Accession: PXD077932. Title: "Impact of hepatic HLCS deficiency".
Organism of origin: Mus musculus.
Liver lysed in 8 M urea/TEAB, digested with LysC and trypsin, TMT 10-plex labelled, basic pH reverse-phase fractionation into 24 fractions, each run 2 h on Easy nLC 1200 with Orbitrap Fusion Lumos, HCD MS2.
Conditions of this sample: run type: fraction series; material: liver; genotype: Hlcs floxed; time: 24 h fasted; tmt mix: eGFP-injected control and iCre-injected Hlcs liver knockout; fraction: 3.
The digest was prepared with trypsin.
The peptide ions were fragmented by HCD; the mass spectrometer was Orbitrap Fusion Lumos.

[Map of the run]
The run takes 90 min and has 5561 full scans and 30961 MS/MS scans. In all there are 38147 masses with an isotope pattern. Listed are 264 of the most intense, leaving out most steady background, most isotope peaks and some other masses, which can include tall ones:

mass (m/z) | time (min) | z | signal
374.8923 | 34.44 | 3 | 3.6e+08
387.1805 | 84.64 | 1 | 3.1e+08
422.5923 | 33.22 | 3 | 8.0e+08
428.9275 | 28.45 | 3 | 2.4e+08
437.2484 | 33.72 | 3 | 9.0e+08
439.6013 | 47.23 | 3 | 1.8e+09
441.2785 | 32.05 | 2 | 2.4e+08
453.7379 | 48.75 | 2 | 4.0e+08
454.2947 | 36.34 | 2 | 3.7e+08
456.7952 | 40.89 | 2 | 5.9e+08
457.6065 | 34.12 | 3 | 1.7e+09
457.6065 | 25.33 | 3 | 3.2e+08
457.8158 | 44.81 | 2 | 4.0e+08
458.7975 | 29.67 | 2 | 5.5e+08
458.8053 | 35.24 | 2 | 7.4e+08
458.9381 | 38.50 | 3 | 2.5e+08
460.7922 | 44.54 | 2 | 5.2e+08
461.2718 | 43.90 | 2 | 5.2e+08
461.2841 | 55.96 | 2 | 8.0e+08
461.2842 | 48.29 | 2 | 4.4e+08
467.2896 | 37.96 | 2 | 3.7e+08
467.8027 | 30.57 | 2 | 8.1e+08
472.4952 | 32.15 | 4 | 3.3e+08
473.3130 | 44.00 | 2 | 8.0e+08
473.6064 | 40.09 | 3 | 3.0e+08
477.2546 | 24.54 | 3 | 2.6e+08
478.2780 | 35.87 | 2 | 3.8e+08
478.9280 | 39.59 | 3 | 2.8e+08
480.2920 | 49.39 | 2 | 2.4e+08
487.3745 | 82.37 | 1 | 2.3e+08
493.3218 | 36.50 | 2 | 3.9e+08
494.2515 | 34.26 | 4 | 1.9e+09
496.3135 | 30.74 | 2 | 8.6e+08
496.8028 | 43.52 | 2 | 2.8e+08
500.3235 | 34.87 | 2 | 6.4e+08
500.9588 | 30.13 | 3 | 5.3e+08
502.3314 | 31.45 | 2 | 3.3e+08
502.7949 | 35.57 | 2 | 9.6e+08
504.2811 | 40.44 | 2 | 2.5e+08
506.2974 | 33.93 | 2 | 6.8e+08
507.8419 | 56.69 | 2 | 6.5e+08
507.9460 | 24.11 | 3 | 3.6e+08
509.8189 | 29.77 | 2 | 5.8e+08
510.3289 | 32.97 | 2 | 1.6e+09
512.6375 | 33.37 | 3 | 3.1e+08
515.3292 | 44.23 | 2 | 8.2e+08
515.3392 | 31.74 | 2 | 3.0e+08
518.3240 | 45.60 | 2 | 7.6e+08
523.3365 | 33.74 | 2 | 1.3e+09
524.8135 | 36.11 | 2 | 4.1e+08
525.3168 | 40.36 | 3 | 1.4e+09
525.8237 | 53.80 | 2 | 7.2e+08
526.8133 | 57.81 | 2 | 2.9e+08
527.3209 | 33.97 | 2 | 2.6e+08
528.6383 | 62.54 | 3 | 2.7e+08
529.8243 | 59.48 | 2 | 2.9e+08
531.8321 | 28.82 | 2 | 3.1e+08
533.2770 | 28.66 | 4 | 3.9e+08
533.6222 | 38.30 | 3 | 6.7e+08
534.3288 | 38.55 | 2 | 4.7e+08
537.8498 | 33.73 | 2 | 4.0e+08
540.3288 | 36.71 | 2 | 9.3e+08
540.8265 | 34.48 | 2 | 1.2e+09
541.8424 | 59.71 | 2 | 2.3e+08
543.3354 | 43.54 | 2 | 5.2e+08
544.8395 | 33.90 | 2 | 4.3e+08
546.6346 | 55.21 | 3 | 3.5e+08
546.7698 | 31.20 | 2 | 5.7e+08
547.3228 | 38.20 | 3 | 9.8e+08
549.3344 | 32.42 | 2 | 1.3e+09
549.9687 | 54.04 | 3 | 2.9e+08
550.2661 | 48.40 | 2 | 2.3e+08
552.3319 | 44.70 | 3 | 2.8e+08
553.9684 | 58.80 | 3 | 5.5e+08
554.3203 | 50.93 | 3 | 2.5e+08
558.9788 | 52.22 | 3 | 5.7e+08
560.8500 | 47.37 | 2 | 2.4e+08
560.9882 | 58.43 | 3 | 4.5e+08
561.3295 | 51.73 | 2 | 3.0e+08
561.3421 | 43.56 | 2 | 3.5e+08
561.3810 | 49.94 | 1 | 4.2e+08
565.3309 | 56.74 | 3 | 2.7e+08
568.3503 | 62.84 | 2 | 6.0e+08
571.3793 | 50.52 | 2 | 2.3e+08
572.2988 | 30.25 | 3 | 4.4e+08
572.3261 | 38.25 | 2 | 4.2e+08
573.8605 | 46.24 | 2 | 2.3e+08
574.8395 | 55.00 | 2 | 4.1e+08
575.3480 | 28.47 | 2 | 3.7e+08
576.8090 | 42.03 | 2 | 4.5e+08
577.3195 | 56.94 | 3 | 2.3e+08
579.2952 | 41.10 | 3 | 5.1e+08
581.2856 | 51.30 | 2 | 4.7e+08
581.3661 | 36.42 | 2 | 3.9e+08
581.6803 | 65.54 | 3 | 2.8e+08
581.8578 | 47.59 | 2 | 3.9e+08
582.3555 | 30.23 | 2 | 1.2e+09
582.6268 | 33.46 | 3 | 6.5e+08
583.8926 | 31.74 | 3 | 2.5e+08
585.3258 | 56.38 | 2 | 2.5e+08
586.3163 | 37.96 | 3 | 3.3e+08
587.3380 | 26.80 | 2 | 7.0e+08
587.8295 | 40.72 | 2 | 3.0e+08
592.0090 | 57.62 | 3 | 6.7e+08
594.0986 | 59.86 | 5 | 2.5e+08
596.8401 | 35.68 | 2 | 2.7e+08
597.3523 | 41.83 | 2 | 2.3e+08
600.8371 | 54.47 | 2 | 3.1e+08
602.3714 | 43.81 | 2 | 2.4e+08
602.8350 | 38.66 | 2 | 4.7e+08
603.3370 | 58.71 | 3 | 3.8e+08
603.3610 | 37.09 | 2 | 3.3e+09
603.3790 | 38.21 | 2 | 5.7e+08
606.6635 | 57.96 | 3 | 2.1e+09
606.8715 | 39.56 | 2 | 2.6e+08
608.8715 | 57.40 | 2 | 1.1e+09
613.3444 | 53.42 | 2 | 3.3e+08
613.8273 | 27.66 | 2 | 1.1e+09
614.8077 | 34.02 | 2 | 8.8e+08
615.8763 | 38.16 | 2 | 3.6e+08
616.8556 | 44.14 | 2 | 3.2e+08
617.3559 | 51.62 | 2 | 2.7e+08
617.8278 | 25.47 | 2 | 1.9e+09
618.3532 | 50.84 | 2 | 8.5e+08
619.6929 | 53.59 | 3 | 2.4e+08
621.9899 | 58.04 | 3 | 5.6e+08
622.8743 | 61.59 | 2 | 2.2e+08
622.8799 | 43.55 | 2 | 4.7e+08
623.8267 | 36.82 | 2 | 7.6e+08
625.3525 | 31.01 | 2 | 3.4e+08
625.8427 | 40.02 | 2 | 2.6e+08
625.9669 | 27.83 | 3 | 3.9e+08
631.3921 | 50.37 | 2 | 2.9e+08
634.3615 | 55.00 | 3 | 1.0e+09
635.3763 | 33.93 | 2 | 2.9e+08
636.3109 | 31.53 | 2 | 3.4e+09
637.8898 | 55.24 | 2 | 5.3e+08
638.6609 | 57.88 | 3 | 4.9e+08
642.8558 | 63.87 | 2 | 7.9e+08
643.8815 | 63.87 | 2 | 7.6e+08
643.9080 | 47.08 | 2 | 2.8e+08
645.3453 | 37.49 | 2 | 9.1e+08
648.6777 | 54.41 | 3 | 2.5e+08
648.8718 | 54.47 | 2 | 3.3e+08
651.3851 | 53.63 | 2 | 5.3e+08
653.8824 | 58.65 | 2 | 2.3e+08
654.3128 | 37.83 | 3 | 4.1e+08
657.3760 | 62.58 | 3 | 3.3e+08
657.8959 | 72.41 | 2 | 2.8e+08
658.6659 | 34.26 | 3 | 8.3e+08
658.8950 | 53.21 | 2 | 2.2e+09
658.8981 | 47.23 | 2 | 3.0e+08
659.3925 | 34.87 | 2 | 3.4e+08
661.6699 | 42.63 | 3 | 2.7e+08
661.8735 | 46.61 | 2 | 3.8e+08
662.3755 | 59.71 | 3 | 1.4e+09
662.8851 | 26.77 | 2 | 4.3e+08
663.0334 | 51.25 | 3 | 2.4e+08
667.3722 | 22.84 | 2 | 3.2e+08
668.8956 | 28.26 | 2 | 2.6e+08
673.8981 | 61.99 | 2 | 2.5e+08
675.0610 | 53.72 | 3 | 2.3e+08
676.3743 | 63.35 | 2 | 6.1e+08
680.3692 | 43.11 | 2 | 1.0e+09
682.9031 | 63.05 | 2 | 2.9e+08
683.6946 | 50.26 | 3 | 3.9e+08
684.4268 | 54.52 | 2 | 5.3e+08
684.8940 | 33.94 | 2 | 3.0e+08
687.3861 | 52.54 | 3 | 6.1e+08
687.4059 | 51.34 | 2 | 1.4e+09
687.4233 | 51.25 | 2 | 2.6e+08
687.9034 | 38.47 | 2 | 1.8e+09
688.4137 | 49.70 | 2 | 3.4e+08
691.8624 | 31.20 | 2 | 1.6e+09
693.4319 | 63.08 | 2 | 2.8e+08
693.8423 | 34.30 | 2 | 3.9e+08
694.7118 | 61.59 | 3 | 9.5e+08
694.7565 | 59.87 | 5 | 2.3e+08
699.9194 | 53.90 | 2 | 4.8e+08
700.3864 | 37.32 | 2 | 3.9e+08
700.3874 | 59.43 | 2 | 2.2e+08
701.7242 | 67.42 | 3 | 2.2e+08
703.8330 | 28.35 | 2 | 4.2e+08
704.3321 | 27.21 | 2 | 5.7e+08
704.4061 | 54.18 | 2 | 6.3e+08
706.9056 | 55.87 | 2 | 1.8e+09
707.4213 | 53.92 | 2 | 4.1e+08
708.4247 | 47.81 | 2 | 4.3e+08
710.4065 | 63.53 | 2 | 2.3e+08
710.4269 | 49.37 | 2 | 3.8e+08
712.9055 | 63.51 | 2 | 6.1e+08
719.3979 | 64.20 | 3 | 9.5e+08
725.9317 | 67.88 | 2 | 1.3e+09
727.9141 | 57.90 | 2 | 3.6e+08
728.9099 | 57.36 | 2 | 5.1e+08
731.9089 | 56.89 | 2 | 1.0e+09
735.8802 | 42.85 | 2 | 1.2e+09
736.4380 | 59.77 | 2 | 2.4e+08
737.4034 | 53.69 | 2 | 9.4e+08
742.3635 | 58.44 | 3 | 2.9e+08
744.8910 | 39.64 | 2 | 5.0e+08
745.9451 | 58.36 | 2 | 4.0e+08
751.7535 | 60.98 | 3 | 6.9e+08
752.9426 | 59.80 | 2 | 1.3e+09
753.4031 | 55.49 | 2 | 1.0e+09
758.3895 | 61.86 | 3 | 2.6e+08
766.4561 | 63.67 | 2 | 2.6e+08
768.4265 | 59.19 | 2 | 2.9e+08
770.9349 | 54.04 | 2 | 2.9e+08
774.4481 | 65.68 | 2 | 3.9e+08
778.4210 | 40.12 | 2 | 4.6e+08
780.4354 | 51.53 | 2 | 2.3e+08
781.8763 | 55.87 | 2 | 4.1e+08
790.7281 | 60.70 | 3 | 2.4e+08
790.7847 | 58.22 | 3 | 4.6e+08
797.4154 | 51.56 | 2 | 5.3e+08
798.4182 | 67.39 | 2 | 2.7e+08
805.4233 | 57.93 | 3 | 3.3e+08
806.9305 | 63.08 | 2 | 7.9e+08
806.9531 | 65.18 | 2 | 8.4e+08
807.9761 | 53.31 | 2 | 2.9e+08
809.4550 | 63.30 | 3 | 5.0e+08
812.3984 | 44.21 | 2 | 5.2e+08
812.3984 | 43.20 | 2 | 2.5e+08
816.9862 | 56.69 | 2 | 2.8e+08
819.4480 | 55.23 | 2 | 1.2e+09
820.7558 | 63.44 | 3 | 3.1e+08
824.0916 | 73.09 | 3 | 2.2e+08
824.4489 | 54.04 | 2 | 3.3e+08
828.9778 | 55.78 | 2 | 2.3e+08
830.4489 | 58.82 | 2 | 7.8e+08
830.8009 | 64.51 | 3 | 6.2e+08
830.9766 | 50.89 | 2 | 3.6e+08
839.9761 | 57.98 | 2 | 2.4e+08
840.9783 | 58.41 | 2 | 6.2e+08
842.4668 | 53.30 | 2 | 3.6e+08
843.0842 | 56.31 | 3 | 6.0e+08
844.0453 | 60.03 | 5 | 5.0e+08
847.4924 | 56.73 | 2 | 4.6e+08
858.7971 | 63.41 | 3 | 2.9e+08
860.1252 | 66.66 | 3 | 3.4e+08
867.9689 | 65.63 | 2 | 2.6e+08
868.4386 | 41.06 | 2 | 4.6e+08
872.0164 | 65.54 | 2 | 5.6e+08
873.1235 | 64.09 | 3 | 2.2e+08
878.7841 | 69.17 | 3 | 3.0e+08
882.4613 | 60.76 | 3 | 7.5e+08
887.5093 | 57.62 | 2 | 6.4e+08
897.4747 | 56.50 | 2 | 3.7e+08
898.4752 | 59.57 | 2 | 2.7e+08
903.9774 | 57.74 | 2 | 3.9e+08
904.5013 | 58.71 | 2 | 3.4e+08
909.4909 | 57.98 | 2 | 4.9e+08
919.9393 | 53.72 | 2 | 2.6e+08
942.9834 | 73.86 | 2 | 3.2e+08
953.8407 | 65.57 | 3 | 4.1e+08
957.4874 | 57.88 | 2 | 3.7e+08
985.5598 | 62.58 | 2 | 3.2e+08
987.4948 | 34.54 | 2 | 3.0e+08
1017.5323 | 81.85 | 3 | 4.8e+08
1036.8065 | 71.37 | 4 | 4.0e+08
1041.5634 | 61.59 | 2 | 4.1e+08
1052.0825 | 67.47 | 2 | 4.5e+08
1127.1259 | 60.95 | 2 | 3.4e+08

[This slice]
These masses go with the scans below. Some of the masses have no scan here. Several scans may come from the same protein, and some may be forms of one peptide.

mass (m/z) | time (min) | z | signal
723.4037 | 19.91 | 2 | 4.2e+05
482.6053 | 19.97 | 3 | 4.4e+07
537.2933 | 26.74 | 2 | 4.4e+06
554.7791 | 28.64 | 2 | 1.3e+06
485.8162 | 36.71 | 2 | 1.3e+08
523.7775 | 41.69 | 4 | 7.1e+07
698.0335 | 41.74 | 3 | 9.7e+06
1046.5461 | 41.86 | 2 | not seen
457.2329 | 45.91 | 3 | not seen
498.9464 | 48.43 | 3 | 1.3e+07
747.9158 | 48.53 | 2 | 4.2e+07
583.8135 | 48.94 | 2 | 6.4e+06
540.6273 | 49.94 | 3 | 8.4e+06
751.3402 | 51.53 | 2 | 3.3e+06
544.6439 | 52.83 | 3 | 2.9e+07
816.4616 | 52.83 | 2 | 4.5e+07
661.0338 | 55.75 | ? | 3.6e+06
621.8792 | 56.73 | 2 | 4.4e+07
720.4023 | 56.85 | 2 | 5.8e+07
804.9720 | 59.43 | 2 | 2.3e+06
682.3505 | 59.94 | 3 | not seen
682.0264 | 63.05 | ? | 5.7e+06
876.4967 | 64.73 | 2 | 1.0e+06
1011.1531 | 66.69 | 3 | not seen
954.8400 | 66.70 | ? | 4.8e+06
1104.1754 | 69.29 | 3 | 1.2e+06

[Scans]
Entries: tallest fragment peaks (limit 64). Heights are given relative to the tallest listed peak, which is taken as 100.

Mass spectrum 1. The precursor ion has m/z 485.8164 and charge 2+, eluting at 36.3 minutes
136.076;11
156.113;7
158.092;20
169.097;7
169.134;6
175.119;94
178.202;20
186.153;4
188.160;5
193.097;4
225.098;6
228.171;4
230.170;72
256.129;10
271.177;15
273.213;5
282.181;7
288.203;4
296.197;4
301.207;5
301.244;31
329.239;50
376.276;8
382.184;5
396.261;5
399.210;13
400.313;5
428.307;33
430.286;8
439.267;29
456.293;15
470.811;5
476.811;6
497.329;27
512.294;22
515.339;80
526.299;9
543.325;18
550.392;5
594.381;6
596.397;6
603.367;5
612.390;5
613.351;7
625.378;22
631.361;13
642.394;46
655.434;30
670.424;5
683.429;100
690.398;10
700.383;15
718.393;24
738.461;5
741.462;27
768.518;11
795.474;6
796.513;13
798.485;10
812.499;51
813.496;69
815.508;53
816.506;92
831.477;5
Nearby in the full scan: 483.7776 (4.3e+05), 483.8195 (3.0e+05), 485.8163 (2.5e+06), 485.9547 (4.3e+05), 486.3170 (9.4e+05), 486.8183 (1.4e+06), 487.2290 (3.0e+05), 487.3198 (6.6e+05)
Peak annotations: 175.12 y1 | 288.20 y2 | 456.29 y4 | 543.33 y5 | 642.39 y6 | 329.24 b1 | 428.31 b2 | 515.34 b3 | 612.39 b4 | 683.43 b5 | 796.51 b6 | 158.09 y1-NH3 | 271.18 y2-NH3 | 439.27 y4-NH3 | 526.30 y5-NH3 | 497.33 b3-H2O | 594.38 b4-H2O | 301.24 a1 | 400.31 a2 | 655.43 a5 | 768.52 a6 | 476.81 prec-H2O^2 | 169.10 int. PA | 256.13 int. SPA | 282.18 int. PAL | 230.17 cleaved tag
Candidate: (tmt)-VVSPALR
Est. probability: 99%
Close rivals: n/a
Source protein: Importin subunit alpha-5 (Kpna1, Q60960)

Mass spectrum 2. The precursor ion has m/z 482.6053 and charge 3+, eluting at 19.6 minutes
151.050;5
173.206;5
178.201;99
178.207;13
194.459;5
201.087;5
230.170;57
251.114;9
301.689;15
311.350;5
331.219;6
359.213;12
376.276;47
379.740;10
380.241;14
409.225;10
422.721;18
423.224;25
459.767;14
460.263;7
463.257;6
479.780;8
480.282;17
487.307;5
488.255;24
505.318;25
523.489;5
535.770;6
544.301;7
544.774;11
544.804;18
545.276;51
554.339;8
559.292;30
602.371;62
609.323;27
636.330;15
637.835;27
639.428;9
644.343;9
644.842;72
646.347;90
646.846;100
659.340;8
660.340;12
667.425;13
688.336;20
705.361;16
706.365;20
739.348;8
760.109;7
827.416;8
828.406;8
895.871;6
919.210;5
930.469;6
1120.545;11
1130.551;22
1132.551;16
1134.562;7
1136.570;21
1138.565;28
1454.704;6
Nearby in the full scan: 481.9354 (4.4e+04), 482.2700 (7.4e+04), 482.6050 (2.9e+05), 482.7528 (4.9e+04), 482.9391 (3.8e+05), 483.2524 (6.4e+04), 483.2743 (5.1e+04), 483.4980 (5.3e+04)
Peak annotations: 376.28 y1 | 505.32 y2 | 602.37 y3 | 301.69 y3^2 | 379.74 y4^2 | 479.78 y6^2 | 544.30 y7^2 | 359.21 b1 | 488.26 b2 | 559.29 b3 | 688.34 b4 | 422.72 b5^2 | 535.77 b7^2 | 487.31 y2-H2O | 827.42 b5-NH3 | 331.22 a1 | 460.26 a2 | 660.34 a4 | 230.17 cleaved tag
Candidate: (tmt)-EEAERPEK(tmt)
Est. probability: 99%
Close rivals: n/a
Source protein: Glucosidase 2 subunit beta (Prkcsh, O08795)

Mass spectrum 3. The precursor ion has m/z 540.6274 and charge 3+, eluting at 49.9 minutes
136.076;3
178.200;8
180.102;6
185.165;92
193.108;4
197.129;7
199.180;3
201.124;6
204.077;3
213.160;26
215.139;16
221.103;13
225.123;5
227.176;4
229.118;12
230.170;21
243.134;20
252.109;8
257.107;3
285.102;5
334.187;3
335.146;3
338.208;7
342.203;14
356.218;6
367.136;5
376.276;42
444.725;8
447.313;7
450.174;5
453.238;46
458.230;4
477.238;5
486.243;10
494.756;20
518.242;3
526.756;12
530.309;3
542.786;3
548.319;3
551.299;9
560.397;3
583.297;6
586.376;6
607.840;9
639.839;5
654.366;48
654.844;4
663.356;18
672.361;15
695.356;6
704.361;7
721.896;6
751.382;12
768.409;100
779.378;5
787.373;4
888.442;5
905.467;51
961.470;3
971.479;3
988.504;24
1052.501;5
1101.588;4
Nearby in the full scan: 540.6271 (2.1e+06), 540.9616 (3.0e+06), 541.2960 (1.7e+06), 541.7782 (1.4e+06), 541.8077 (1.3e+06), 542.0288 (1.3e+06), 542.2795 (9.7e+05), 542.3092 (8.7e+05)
Peak annotations: 376.28 y1 | 654.37 y3 | 768.41 y4 | 905.47 y5 | 453.24 y5^2 | 1052.50 y6 | 526.76 y6^2 | 583.30 y7^2 | 639.84 y8^2 | 704.36 y9^2 | 213.16 b2 | 342.20 b3 | 751.38 y4-NH3 | 888.44 y5-NH3 | 444.73 y5-NH3^2 | 988.50 y6-CH4SO | 494.76 y6-CH4SO^2 | 518.24 y6-NH3^2 | 1101.59 y7-CH4SO | 551.30 y7-CH4SO^2 | 607.84 y8-CH4SO^2 | 672.36 y9-CH4SO^2 | 695.36 y9-H2O^2 | 185.17 a2 | 199.18 int. LL-CO | 201.12 int. VE-CO | 215.14 int. EL-CO | 225.12 int. EL-H2O | 227.18 int. LL | 229.12 int. VE | 243.13 int. EL | 252.11 int. HN | 257.11 int. M(ox)H-CO | 285.10 int. M(ox)H | 338.21 int. ELL-H2O | 356.22 int. ELL | 367.14 int. HND | 136.08 imm Y | 230.17 cleaved tag
Candidate: LVELLM(ox)HNDYK(tmt)
Est. probability: 99%
Close rivals: n/a
Source protein: Importin subunit alpha-5 (Kpna1, Q60960) (or a close relative)

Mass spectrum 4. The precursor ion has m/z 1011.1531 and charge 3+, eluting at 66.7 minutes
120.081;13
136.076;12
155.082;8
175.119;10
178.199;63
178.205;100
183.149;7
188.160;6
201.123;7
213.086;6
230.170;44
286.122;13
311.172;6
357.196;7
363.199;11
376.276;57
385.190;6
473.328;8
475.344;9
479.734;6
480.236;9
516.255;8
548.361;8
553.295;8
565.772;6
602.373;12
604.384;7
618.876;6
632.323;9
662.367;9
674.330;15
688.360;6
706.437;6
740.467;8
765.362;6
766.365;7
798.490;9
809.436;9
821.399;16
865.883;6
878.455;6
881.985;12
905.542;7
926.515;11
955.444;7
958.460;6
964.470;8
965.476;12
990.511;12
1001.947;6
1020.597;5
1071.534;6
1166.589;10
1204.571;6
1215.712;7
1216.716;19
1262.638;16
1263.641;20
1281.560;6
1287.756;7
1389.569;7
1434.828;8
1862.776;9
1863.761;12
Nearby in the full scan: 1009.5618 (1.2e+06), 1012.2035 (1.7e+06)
Peak annotations: 175.12 y1 | 363.20 y3 | 955.44 y8 | 1262.64 y11 | 674.33 b4 | 821.40 b5 | 958.46 b6 | 479.73 b6^2 | 565.77 b8^2 | 120.08 imm F | 136.08 imm Y | 230.17 cleaved tag | 480.24 b6^2 13C | 1263.64 y11 13C
Candidate: (tmt)-DSNQFHATC(cam)LDTFPPISYLNDTSR as its M+3 isotope
Est. probability: 90%
Close rivals: n/a
Source protein: Diphosphomevalonate decarboxylase (Mvd, Q99JF5)

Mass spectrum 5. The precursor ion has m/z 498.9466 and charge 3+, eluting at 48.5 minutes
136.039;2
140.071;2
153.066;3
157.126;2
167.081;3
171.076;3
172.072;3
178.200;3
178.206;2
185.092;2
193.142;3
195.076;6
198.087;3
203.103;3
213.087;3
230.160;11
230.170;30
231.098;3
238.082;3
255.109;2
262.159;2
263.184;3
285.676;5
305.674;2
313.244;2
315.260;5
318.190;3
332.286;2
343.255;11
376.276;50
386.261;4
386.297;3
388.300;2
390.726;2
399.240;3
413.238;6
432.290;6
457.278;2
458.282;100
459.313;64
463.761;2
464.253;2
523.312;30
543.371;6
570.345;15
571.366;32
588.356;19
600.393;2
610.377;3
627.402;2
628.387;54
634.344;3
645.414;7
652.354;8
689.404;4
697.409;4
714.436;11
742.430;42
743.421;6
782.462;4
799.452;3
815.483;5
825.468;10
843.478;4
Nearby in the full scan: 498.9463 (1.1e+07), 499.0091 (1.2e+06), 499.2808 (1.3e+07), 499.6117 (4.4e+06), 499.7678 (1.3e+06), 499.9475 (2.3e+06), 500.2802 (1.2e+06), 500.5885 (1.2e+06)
Peak annotations: 376.28 y1 | 523.31 y2 | 262.16 y2^2 | 652.35 y3 | 343.26 b1 | 458.28 b2 | 571.37 b3 | 628.39 b4 | 742.43 b5 | 843.48 b6 | 459.31 y2-CH4SO | 230.16 y2-CH4SO^2 | 588.36 y3-CH4SO | 634.34 y3-H2O | 689.40 y4-CH4SO | 610.38 b4-H2O | 825.47 b6-H2O | 315.26 a1 | 543.37 a3 | 600.39 a4 | 714.44 a5 | 815.48 a6 | 172.07 int. GN | 203.10 int. TE-CO | 213.09 int. TE-H2O | 231.10 int. TE | 230.17 cleaved tag
Candidate: (tmt)-LDIGNTEM(ox)K(tmt)
Est. probability: 99%
Close rivals: n/a
Source protein: B-cell receptor-associated protein 31 (Bcap31, Q61335)

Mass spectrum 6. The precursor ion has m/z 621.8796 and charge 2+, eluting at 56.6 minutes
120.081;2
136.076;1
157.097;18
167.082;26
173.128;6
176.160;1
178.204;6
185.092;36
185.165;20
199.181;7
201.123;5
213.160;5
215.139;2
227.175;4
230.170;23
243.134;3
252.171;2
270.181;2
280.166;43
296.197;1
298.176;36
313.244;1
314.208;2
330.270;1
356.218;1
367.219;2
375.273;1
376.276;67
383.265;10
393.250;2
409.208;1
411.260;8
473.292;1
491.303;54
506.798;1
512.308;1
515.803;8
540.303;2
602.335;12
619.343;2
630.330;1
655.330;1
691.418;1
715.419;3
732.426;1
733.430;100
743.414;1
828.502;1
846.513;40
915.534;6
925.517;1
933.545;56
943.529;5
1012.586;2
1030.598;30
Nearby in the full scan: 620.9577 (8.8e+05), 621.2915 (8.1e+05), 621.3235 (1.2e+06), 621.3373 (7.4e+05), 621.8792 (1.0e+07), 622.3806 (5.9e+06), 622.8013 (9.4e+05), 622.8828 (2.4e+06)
Peak annotations: 376.28 y1 | 491.30 y2 | 733.43 y4 | 367.22 y4^2 | 846.51 y5 | 933.55 y6 | 1030.60 y7 | 515.80 y7^2 | 213.16 b2 | 473.29 y2-H2O | 602.34 y3-H2O | 715.42 y4-H2O | 828.50 y5-H2O | 915.53 y6-H2O | 1012.59 y7-H2O | 506.80 y7-H2O^2 | 185.17 a2 | 157.10 int. PS-CO | 167.08 int. PS-H2O | 173.13 int. SL-CO | 185.09 int. PS | 199.18 int. LL-CO | 201.12 int. SL | 215.14 int. LE-CO | 227.18 int. LL | 243.13 int. LE | 280.17 int. PSL-H2O | 296.20 int. SLL-H2O | 298.18 int. PSL | 314.21 int. SLL | 356.22 int. LLE | 411.26 int. PSLL | 540.30 int. PSLLE | 655.33 int. PSLLED | 230.17 cleaved tag
Candidate: LVPSLLEDK(tmt)
Est. probability: 99%
Close rivals: n/a
Source protein: Glycine N-acyltransferase-like protein (Gm4952, Q5FW57)

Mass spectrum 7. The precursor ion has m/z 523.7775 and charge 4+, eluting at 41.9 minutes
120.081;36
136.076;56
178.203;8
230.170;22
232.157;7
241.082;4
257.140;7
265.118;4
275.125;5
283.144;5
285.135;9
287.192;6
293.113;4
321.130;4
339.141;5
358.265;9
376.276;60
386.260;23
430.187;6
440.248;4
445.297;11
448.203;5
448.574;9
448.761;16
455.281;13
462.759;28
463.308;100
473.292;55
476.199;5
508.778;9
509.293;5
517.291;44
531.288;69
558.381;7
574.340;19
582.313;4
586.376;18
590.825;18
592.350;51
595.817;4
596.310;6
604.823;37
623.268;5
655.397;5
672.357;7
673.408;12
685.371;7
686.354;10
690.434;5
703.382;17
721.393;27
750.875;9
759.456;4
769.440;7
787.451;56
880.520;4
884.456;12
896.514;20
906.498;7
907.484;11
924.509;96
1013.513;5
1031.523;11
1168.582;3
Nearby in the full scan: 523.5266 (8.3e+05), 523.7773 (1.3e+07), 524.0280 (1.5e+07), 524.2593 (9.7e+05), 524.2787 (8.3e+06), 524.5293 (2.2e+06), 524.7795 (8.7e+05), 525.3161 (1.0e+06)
Peak annotations: 376.28 y1 | 463.31 y2 | 232.16 y2^2 | 592.35 y3 | 721.39 y4 | 884.46 y5 | 1031.52 y6 | 1168.58 y7 | 287.19 b1 | 386.26 b2 | 473.29 b3 | 586.38 b4 | 673.41 b5 | 787.45 b6 | 924.51 b7 | 462.76 b7^2 | 531.29 b8^2 | 604.82 b9^2 | 686.35 b10^2 | 750.88 b11^2 | 574.34 y3-H2O | 703.38 y4-H2O | 1013.51 y6-H2O | 455.28 b3-H2O | 655.40 b5-H2O | 769.44 b6-H2O | 906.50 b7-H2O | 907.48 b7-NH3 | 595.82 b9-H2O^2 | 596.31 b9-NH3^2 | 358.27 a2 | 445.30 a3 | 558.38 a4 | 759.46 a6 | 896.51 a7 | 257.14 int. HF-CO | 265.12 int. YE-CO | 275.13 int. HH | 285.14 int. HF | 293.11 int. YE | 321.13 int. SNH-H2O | 339.14 int. SNH | 476.20 int. SNHH | 120.08 imm F | 136.08 imm Y | 230.17 cleaved tag
Candidate: (tmt)-GVSLSNHHFYEESK(tmt)
Est. probability: 99%
Close rivals: n/a
Source protein: Glucosidase 2 subunit beta (Prkcsh, O08795)

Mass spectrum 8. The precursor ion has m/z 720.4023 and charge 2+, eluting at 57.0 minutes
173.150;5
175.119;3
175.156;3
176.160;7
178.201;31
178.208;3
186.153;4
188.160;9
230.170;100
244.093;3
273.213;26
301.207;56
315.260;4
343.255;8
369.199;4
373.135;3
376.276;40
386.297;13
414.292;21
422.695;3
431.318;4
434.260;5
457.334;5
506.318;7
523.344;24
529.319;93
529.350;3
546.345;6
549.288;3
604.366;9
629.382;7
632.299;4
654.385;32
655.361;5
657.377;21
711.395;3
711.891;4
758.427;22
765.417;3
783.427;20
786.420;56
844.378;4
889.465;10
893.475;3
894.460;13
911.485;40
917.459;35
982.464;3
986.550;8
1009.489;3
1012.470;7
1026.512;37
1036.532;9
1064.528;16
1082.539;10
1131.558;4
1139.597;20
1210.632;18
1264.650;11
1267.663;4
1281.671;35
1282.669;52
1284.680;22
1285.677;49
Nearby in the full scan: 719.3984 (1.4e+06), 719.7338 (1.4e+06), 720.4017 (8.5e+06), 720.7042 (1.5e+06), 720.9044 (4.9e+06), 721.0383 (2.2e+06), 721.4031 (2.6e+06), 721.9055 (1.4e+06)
Peak annotations: 376.28 y1 | 523.34 y2 | 654.39 y3 | 783.43 y4 | 911.49 y5 | 1026.51 y6 | 1139.60 y7 | 301.21 b1 | 414.29 b2 | 529.32 b3 | 657.38 b4 | 786.42 b5 | 917.46 b6 | 1064.53 b7 | 506.32 y2-NH3 | 765.42 y4-H2O | 893.48 y5-H2O | 894.46 y5-NH3 | 1009.49 y6-NH3 | 273.21 a1 | 386.30 a2 | 629.38 a4 | 758.43 a5 | 889.47 a6 | 1036.53 a7 | 711.40 prec-H2O^2 | 711.89 prec-NH3^2 | 244.09 int. DQ | 373.14 int. DQE | 230.17 cleaved tag
Candidate: (tmt)-AIDQEMFK(tmt)
Est. probability: 99%
Close rivals: n/a
Source protein: Glycine N-acyltransferase-like protein (Gm4952, Q5FW57)

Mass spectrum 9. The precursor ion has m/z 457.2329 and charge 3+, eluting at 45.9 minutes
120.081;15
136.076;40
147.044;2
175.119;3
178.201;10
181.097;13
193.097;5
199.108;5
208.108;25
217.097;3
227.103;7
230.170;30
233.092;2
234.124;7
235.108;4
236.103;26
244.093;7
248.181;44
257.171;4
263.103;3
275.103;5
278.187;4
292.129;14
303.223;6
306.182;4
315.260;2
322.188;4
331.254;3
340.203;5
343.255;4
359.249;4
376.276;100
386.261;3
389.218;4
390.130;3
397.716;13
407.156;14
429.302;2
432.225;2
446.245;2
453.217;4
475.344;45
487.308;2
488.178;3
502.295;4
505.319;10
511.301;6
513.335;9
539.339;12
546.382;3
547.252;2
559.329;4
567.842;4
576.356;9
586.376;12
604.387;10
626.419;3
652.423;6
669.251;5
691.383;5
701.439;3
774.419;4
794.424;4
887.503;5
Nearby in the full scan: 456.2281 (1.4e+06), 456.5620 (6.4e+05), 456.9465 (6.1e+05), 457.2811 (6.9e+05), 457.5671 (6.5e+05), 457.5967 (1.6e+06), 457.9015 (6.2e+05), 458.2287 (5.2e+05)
Peak annotations: 376.28 y1 | 475.34 y2 | 604.39 y3 | 701.44 y4 | 292.13 b2 | 407.16 b3 | 669.25 b5 | 359.25 y1-NH3 | 586.38 y3-H2O | 275.10 b2-NH3 | 390.13 b3-NH3 | 199.11 int. PE-CO | 227.10 int. PE | 235.11 int. DF-CO | 244.09 int. QD | 263.10 int. DF | 120.08 imm F | 136.08 imm Y | 230.17 cleaved tag
Candidate: YQDFDPEVK(tmt)
Est. probability: 99%
Close rivals: n/a
Source protein: Prothrombin (F2, P19221)

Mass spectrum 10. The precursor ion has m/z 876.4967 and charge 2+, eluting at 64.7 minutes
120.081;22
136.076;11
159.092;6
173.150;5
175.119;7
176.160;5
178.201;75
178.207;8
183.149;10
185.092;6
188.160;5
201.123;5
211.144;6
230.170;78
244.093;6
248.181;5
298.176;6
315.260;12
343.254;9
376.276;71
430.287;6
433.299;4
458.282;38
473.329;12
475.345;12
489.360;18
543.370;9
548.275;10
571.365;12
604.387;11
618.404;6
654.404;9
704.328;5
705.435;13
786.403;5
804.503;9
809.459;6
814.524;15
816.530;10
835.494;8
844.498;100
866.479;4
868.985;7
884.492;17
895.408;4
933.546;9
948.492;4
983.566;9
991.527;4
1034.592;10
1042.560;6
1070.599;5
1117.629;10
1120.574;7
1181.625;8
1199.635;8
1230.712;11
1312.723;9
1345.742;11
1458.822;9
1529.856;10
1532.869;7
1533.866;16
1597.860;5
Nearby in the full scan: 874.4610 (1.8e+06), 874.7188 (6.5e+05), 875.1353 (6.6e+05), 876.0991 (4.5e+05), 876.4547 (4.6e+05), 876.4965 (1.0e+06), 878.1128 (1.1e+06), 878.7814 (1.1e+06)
Peak annotations: 376.28 y1 | 489.36 y2 | 618.40 y3 | 705.44 y4 | 804.50 y5 | 933.55 y6 | 1034.59 y7 | 1181.63 y8 | 343.25 b1 | 458.28 b2 | 571.37 b3 | 948.49 b6 | 1117.63 y8-CH4SO | 1230.71 y9-CH4SO | 1345.74 y10-CH4SO | 654.40 b4-CH4SO | 884.49 b6-CH4SO | 983.57 b7-CH4SO | 1070.60 b8-CH4SO | 1199.64 b9-CH4SO | 1312.72 b10-CH4SO | 315.26 a1 | 430.29 a2 | 543.37 a3 | 844.50 prec-CH4SO^2 | 230.17 cleaved tag
Candidate: (tmt)-LDLM(ox)TEVSELK(tmt)
Est. probability: 99%
Close rivals: n/a
Source protein: Liprin-beta-2 (Ppfibp2, O35711)

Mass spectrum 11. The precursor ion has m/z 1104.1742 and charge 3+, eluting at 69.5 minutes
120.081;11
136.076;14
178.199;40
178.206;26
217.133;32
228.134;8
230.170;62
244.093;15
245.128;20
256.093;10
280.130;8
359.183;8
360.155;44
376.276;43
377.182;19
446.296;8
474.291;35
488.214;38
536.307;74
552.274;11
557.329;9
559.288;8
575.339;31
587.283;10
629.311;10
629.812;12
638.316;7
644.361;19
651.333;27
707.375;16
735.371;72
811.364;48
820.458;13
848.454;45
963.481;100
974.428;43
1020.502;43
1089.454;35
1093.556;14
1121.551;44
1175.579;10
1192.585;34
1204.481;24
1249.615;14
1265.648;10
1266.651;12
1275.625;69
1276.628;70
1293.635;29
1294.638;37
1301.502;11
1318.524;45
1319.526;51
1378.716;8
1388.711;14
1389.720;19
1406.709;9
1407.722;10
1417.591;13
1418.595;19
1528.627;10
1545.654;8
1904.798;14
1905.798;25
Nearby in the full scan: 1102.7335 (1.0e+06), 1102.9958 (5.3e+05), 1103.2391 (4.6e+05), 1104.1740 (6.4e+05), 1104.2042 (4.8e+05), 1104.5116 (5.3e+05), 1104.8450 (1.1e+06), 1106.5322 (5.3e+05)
Peak annotations: 376.28 y1 | 536.31 y2 | 651.33 y3 | 811.36 y4 | 974.43 y5 | 1089.45 y6 | 1204.48 y7 | 1318.52 y8 | 1417.59 y9 | 1545.65 y10 | 1904.80 y13 | 474.29 b2 | 575.34 b3 | 735.37 b4 | 848.45 b5 | 963.48 b6 | 1020.50 b7 | 1121.55 b8 | 1192.59 b9 | 1293.64 b10 | 1406.71 b11 | 1301.50 y8-NH3 | 1528.63 y10-NH3 | 557.33 b3-H2O | 1275.63 b10-H2O | 1388.71 b11-H2O | 446.30 a2 | 707.38 a4 | 820.46 a5 | 1093.56 a8 | 1265.65 a10 | 1378.72 a11 | 217.13 int. PF-CO | 228.13 int. QV | 244.09 int. DQ | 245.13 int. PF | 360.16 int. PFD | 488.21 int. PFDQ | 587.28 int. PFDQV | 120.08 imm F | 136.08 imm Y | 230.17 cleaved tag | 1266.65 a10 13C | 1276.63 b10-H2O 13C | 1294.64 b10 13C | 1319.53 y8 13C | 1389.72 b11-H2O 13C | 1407.72 b11 13C | 1418.60 y9 13C | 1905.80 y13 13C
Candidate: (tmt)-PFTC(cam)LDGTATIPFDQVNDDYC(cam)DC(cam)K(tmt)
Est. probability: 99%
Close rivals: n/a
Source protein: Glucosidase 2 subunit beta (Prkcsh, O08795)

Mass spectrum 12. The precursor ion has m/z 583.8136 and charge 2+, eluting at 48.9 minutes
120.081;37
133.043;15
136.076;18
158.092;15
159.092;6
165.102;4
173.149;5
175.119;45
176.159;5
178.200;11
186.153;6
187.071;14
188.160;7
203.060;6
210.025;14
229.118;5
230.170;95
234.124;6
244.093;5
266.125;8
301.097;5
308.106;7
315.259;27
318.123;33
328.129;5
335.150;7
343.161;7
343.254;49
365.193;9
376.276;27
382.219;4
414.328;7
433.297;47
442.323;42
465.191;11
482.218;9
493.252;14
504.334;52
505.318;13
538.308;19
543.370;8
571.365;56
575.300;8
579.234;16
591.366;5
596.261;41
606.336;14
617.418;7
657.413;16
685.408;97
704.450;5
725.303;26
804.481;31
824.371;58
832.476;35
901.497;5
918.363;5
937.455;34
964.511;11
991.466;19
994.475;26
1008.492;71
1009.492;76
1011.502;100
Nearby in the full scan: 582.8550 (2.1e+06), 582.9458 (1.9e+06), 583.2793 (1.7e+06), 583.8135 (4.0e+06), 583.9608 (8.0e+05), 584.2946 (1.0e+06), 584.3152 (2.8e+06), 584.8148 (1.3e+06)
Peak annotations: 175.12 y1 | 335.15 y2 | 482.22 y3 | 596.26 y4 | 725.30 y5 | 824.37 y6 | 343.25 b1 | 442.32 b2 | 571.37 b3 | 685.41 b4 | 832.48 b5 | 158.09 y1-NH3 | 318.12 y2-NH3 | 465.19 y3-NH3 | 579.23 y4-NH3 | 315.26 a1 | 414.33 a2 | 543.37 a3 | 657.41 a4 | 804.48 a5 | 575.30 prec-NH3^2 | 229.12 int. VE | 244.09 int. EN | 308.11 int. FC(cam) | 343.16 int. VEN | 120.08 imm F | 133.04 imm C(cam) | 230.17 cleaved tag
Candidate: (tmt)-LVENFC(cam)R
Est. probability: 99%
Close rivals: n/a
Source protein: Prothrombin (F2, P19221)

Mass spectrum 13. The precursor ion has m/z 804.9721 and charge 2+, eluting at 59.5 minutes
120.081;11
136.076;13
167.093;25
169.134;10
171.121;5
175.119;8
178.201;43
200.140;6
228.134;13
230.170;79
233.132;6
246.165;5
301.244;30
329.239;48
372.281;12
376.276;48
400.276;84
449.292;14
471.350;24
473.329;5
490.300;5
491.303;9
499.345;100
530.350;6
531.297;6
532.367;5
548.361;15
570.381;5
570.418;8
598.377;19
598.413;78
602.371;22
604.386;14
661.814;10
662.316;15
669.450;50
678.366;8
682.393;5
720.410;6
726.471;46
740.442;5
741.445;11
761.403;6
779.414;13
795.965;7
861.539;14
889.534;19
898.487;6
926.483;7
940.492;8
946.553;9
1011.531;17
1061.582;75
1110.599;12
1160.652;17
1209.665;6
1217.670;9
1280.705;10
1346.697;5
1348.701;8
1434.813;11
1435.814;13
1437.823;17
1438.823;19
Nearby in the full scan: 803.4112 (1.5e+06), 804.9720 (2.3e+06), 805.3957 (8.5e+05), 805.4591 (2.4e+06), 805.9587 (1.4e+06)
Peak annotations: none made
Candidate: none found

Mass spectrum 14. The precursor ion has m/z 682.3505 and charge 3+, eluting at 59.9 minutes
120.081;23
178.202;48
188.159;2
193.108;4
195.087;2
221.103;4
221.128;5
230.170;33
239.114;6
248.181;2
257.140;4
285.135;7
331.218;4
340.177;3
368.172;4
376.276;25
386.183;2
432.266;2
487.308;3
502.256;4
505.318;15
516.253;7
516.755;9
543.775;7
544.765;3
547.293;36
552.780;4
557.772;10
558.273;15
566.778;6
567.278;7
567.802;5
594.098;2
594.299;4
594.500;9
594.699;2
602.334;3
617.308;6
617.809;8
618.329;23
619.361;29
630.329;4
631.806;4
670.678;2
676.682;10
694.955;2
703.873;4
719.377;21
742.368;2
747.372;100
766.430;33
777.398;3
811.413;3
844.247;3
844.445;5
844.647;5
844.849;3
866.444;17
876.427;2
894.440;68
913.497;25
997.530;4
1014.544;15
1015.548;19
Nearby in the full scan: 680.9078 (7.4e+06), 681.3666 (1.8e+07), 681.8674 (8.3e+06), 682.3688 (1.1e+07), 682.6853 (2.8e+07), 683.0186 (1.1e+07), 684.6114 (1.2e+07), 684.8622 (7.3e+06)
Peak annotations: 376.28 y1 | 505.32 y2 | 619.36 y3 | 766.43 y4 | 913.50 y5 | 1014.54 y6 | 331.22 b1 | 432.27 b2 | 547.29 b3 | 618.33 b4 | 747.37 b5 | 894.44 b6 | 516.25 b7^2 | 566.78 b8^2 | 487.31 y2-H2O | 602.33 y3-NH3 | 876.43 b6-H2O | 557.77 b8-H2O^2 | 719.38 a5 | 866.44 a6 | 676.68 prec-NH3^3 | 221.10 int. HT-H2O | 239.11 int. HT | 257.14 int. FH-CO | 285.14 int. FH | 368.17 int. FHT-H2O | 386.18 int. FHT | 120.08 imm F | 230.17 cleaved tag | 516.76 b7^2 13C | 567.28 b8^2 13C
Candidate: (tmt)-TTDAEFHTFFNEK(tmt)
Est. probability: 99%
Close rivals: n/a
Source protein: Prothrombin (F2, P19221)

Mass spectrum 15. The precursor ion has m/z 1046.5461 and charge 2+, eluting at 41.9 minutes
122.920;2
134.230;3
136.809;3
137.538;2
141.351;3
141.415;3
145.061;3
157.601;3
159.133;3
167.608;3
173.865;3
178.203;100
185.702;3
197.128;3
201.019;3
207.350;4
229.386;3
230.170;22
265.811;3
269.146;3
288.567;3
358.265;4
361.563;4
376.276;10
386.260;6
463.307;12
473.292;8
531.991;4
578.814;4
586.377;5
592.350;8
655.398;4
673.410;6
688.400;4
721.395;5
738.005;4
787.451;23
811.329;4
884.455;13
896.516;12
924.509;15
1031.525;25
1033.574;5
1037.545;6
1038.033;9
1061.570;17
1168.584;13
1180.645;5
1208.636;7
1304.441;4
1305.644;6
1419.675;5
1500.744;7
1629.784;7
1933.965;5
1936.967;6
Same neutral mass as scan 7, at another charge and at about the same time. The peaks in common include that scan's b7, y1, y2, y3, y4, y5, y6 and y7.
Peak annotations: 376.28 y1 | 463.31 y2 | 592.35 y3 | 721.40 y4 | 884.46 y5 | 1031.53 y6 | 1168.58 y7 | 1305.64 y8 | 1419.68 y9 | 386.26 b2 | 473.29 b3 | 586.38 b4 | 673.41 b5 | 787.45 b6 | 924.51 b7 | 1061.57 b8 | 1208.64 b9 | 1500.74 b11 | 1629.78 b12 | 655.40 b5-H2O | 358.27 a2 | 896.52 a7 | 1033.57 a8 | 1180.65 a9 | 1037.55 prec-H2O^2 | 1038.03 prec-NH3^2 | 230.17 cleaved tag
Candidate: (tmt)-GVSLSNHHFYEESK(tmt)
Est. probability: 99%
Close rivals: n/a
Source protein: Glucosidase 2 subunit beta (Prkcsh, O08795)

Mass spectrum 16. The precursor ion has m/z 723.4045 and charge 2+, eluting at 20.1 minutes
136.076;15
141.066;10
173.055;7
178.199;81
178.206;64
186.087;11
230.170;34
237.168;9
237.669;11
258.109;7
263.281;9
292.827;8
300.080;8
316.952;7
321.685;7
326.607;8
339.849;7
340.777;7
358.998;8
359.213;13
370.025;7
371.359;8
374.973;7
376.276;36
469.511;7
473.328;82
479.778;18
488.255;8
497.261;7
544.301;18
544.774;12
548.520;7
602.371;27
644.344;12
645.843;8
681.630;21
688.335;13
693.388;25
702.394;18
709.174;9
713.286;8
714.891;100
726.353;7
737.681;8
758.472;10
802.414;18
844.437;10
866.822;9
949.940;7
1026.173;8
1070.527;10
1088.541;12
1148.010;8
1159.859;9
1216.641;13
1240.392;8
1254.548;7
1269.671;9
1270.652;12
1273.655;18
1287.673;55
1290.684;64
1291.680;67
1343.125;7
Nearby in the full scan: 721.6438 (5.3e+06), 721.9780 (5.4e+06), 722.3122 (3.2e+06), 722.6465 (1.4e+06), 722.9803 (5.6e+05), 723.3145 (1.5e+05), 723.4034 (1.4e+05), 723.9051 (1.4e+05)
Same neutral mass as scan 2, at another charge. Shared peaks include scan 2's b1, b2, b4, y1, y3, y6^2 and y7^2.
Peak annotations: 376.28 y1 | 602.37 y3 | 758.47 y4 | 479.78 y6^2 | 544.30 y7^2 | 359.21 b1 | 488.26 b2 | 688.34 b4 | 844.44 b5 | 1070.53 b7 | 714.89 prec-NH3^2 | 230.17 cleaved tag
Candidate: (tmt)-EEAERPEK(tmt)
Est. probability: 90%
Close rivals: n/a
Source protein: Glucosidase 2 subunit beta (Prkcsh, O08795)

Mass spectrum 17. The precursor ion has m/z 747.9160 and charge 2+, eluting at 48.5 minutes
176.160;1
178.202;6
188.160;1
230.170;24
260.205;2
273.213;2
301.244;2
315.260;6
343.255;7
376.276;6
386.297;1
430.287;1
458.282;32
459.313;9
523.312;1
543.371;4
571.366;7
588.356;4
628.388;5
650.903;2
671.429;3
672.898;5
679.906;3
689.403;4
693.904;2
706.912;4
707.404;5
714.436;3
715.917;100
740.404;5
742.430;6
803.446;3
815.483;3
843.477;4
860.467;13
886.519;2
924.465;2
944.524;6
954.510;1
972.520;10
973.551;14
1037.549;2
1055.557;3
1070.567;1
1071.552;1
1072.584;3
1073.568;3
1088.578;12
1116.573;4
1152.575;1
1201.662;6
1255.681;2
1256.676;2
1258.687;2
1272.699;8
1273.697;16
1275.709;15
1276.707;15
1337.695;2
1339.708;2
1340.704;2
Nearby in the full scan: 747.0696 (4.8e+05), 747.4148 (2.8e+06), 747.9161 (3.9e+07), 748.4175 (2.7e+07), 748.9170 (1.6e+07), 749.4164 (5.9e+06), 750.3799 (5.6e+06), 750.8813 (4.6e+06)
Same neutral mass as scan 5, in a different charge state and at about the same time. Recurring here: scan 5's b1, b2, b3, b4, b5, b6, y1 and y2.
Peak annotations: 376.28 y1 | 523.31 y2 | 924.47 y6 | 1037.55 y7 | 1152.58 y8 | 343.26 b1 | 458.28 b2 | 571.37 b3 | 628.39 b4 | 742.43 b5 | 843.48 b6 | 972.52 b7 | 459.31 y2-CH4SO | 588.36 y3-CH4SO | 689.40 y4-CH4SO | 803.45 y5-CH4SO | 860.47 y6-CH4SO | 973.55 y7-CH4SO | 1088.58 y8-CH4SO | 954.51 b7-H2O | 1055.56 b8-CH4SO | 315.26 a1 | 430.29 a2 | 543.37 a3 | 714.44 a5 | 815.48 a6 | 944.52 a7 | 715.92 prec-CH4SO^2 | 230.17 cleaved tag
Candidate: (tmt)-LDIGNTEM(ox)K(tmt)
Est. probability: 99%
Close rivals: n/a
Source protein: B-cell receptor-associated protein 31 (Bcap31, Q61335)

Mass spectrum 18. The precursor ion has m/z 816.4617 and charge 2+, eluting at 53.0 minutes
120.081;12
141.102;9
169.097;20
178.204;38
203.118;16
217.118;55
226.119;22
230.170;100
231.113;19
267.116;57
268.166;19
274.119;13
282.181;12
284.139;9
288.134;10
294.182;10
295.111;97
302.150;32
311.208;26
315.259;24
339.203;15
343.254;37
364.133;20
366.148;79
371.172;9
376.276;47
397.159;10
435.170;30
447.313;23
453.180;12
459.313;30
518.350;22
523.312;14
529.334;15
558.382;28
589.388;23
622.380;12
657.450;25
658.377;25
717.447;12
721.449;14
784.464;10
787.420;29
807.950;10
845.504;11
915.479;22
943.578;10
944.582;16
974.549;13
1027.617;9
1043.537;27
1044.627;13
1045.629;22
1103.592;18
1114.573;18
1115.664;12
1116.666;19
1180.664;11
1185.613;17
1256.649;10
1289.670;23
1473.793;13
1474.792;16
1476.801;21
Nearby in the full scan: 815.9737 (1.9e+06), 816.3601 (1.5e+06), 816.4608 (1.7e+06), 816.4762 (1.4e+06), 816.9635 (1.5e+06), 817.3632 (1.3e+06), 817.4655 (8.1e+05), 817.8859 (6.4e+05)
Peak annotations: 376.28 y1 | 447.31 y2 | 518.35 y3 | 589.39 y4 | 717.45 y5 | 845.50 y6 | 974.55 y7 | 1103.59 y8 | 1289.67 y9 | 343.25 b1 | 529.33 b2 | 658.38 b3 | 787.42 b4 | 915.48 b5 | 1043.54 b6 | 1114.57 b7 | 1185.61 b8 | 1256.65 b9 | 315.26 a1 | 807.95 prec-NH3^2 | 230.17 cleaved tag
Candidate: (tmt)-LWEEQQAAAK(tmt)
Est. probability: 99%
Close rivals: n/a
Source protein: Glucosidase 2 subunit beta (Prkcsh, O08795)

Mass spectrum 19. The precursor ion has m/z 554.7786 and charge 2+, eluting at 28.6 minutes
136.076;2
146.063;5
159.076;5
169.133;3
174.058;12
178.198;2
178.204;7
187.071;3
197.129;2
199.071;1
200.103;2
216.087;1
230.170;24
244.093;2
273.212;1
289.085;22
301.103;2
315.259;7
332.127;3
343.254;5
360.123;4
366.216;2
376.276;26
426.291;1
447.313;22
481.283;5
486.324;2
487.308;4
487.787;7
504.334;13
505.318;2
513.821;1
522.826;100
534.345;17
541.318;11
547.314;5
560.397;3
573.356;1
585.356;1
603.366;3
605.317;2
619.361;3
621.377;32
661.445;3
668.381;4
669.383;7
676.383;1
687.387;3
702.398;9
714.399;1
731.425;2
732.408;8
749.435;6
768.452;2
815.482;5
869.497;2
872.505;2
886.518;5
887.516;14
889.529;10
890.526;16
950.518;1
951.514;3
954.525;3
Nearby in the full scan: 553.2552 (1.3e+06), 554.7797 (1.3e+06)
Peak annotations: 376.28 y1 | 447.31 y2 | 534.35 y3 | 621.38 y4 | 749.44 y5 | 174.06 b1 | 289.09 b2 | 360.12 b3 | 603.37 y4-H2O | 731.43 y5-H2O | 732.41 y5-NH3 | 366.22 y5-H2O^2 | 146.06 a1 | 332.13 a3 | 230.17 cleaved tag
Candidate: (ac)-MDAQSSAK(tmt)
Est. probability: 99%
Close rivals: n/a
Source protein: Choline-phosphate cytidylyltransferase A (Pcyt1a, P49586)

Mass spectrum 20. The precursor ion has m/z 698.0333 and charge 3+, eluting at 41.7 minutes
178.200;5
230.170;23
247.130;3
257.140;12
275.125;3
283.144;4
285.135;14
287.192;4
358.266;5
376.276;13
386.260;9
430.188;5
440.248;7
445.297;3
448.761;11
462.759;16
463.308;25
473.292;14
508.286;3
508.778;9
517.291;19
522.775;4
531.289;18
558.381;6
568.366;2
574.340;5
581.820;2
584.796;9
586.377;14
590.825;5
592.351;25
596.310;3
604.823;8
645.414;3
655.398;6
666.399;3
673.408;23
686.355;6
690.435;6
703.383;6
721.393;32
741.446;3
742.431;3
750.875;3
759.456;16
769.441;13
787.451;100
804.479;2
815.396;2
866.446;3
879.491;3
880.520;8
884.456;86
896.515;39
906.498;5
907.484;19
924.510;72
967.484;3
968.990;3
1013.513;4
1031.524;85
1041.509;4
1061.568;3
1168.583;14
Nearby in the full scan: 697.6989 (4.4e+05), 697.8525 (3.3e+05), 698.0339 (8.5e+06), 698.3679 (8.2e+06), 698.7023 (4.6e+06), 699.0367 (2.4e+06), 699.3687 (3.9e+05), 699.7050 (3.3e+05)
The same neutral mass as scan 15, in a different charge state and at about the same time. Recurring here: that scan's b8, y1, y2, y3, y4, y5, y6 and y7.
Peak annotations: 376.28 y1 | 463.31 y2 | 592.35 y3 | 721.39 y4 | 884.46 y5 | 1031.52 y6 | 1168.58 y7 | 584.80 y7^2 | 287.19 b1 | 386.26 b2 | 473.29 b3 | 586.38 b4 | 673.41 b5 | 787.45 b6 | 924.51 b7 | 462.76 b7^2 | 1061.57 b8 | 531.29 b8^2 | 604.82 b9^2 | 686.36 b10^2 | 750.88 b11^2 | 815.40 b12^2 | 574.34 y3-H2O | 703.38 y4-H2O | 866.45 y5-H2O | 1013.51 y6-H2O | 568.37 b4-H2O | 655.40 b5-H2O | 769.44 b6-H2O | 906.50 b7-H2O | 907.48 b7-NH3 | 522.78 b8-NH3^2 | 596.31 b9-NH3^2 | 358.27 a2 | 445.30 a3 | 558.38 a4 | 645.41 a5 | 759.46 a6 | 896.52 a7 | 247.13 int. HH-CO | 257.14 int. HF-CO | 275.13 int. HH | 285.14 int. HF | 230.17 cleaved tag
Candidate: (tmt)-GVSLSNHHFYEESK(tmt)
Est. probability: 99%
Close rivals: n/a
Source protein: Glucosidase 2 subunit beta (Prkcsh, O08795)

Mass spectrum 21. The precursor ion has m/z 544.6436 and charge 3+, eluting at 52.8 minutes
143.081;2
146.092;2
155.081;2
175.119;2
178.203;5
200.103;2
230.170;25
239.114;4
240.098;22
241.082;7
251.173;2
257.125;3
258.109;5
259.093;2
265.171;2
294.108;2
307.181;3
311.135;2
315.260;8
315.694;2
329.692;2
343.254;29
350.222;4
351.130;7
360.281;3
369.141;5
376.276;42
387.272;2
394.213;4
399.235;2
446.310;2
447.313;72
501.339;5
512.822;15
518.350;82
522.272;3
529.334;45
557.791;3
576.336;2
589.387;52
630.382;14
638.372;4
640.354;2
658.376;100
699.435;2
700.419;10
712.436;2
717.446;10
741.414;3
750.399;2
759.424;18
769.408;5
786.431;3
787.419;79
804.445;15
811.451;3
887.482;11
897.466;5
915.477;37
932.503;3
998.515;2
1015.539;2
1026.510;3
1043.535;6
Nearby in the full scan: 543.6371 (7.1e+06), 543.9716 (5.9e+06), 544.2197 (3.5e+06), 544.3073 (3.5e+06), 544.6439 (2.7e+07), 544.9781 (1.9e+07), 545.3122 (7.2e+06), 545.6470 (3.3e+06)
Same neutral mass as scan 18, in a different charge state and at about the same time. Shared peaks include that scan's b4, b5, b6, y1, y2, y3, y4 and y5.
Peak annotations: 376.28 y1 | 447.31 y2 | 518.35 y3 | 589.39 y4 | 717.45 y5 | 343.25 b1 | 529.33 b2 | 658.38 b3 | 787.42 b4 | 915.48 b5 | 1043.54 b6 | 700.42 y5-NH3 | 769.41 b4-H2O | 897.47 b5-H2O | 1026.51 b6-NH3 | 315.26 a1 | 501.34 a2 | 630.38 a3 | 759.42 a4 | 887.48 a5 | 1015.54 a6 | 143.08 int. AA | 200.10 int. QA | 240.10 int. EQ-H2O | 241.08 int. EE-H2O | 257.13 int. QQ | 258.11 int. EQ | 259.09 int. EE | 230.17 cleaved tag
Candidate: (tmt)-LWEEQQAAAK(tmt)
Est. probability: 99%
Close rivals: n/a
Source protein: Glucosidase 2 subunit beta (Prkcsh, O08795)

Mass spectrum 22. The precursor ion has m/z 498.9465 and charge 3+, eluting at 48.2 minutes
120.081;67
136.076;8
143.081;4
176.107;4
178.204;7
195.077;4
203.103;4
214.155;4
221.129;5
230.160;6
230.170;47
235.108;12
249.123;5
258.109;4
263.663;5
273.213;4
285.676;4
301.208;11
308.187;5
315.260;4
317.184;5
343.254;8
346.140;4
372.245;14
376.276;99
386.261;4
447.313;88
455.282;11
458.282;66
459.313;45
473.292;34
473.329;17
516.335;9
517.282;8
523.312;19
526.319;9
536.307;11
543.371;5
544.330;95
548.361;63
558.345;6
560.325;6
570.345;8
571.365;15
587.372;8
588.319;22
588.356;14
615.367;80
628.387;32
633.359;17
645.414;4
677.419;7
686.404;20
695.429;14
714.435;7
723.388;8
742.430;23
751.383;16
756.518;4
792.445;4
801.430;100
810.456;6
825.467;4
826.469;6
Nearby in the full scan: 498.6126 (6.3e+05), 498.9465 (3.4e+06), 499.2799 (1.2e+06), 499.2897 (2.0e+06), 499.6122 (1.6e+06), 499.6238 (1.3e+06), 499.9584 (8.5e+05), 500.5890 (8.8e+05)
The same neutral mass as scan 17, in a different charge state and at about the same time. Shared peaks include scan 17's b1, b2, b3, b4, b5, y1 and y2.
Peak annotations: 376.28 y1 | 523.31 y2 | 343.25 b1 | 458.28 b2 | 571.37 b3 | 628.39 b4 | 742.43 b5 | 459.31 y2-CH4SO | 588.36 y3-CH4SO | 825.47 b6-H2O | 315.26 a1 | 543.37 a3 | 714.44 a5 | 230.17 cleaved tag
Candidate: (tmt)-LDIGNTEM(ox)K(tmt)
Est. probability: 99%
Close rivals: n/a
Source protein: B-cell receptor-associated protein 31 (Bcap31, Q61335)
Probable second peptide in the scan: (tmt)-AATAAADFTAK(tmt) (3+), giving 372.25 b2 | 447.31 y2 | 473.29 b3 | 544.33 b4 | 548.36 y3 | 615.37 b5 | 686.40 b6 | 695.43 y4 | 801.43 b7 | 810.46 y5

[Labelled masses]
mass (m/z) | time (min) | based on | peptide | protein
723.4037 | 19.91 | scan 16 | (tmt)-EEAERPEK(tmt) | Prkcsh
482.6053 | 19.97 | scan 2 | (tmt)-EEAERPEK(tmt) | Prkcsh
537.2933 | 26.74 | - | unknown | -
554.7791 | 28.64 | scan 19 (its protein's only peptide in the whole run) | (ac)-MDAQSSAK(tmt) | Pcyt1a (rests on one peptide)
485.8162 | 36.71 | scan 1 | (tmt)-VVSPALR | Kpna1
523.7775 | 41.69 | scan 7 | (tmt)-GVSLSNHHFYEESK(tmt) | Prkcsh
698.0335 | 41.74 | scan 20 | (tmt)-GVSLSNHHFYEESK(tmt) | Prkcsh
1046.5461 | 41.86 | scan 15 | (tmt)-GVSLSNHHFYEESK(tmt) | Prkcsh
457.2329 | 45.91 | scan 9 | YQDFDPEVK(tmt) | F2
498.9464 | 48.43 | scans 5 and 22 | (tmt)-LDIGNTEM(ox)K(tmt) | Bcap31
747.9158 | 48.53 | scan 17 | (tmt)-LDIGNTEM(ox)K(tmt) | Bcap31
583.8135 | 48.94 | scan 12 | (tmt)-LVENFC(cam)R | F2
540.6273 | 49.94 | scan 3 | LVELLM(ox)HNDYK(tmt) | Kpna1 (or a close relative)
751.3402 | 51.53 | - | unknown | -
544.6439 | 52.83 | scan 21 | (tmt)-LWEEQQAAAK(tmt) | Prkcsh
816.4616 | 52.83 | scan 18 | (tmt)-LWEEQQAAAK(tmt) | Prkcsh
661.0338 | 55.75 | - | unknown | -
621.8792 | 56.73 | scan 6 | LVPSLLEDK(tmt) | Gm4952
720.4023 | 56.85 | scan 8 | (tmt)-AIDQEMFK(tmt) | Gm4952
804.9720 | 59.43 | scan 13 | unknown | -
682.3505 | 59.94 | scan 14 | (tmt)-TTDAEFHTFFNEK(tmt) | F2
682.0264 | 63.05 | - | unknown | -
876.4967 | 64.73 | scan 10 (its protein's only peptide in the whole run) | (tmt)-LDLM(ox)TEVSELK(tmt) | Ppfibp2 (rests on one peptide)
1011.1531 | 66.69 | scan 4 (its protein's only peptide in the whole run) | (tmt)-DSNQFHATC(cam)LDTFPPISYLNDTSR as its M+3 isotope | Mvd (rests on one peptide)
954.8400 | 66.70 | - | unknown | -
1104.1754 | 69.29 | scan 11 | (tmt)-PFTC(cam)LDGTATIPFDQVNDDYC(cam)DC(cam)K(tmt) | Prkcsh

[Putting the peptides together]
- Scans 1 and 3: 2 peptides of Importin subunit alpha-5 (Kpna1, Q60960). These scans cover residues 301-318 of its 538 residues. 1 of the peptides could also come from a close relative.
- Scans 2, 7, 11, 15, 16, 18, 20 and 21: 4 peptides of Glucosidase 2 subunit beta (Prkcsh, O08795). These scans cover residues 22-59, 181-188 and 197-206 of its 521 residues.
- Scans 6 and 8: 2 peptides of Glycine N-acyltransferase-like protein (Gm4952, Q5FW57). These scans cover residues 142-150 and 162-169 of its 296 residues.
- Scans 9, 12 and 14: 3 peptides of Prothrombin (F2, P19221). These scans cover residues 250-265 and 312-324 of its 618 residues.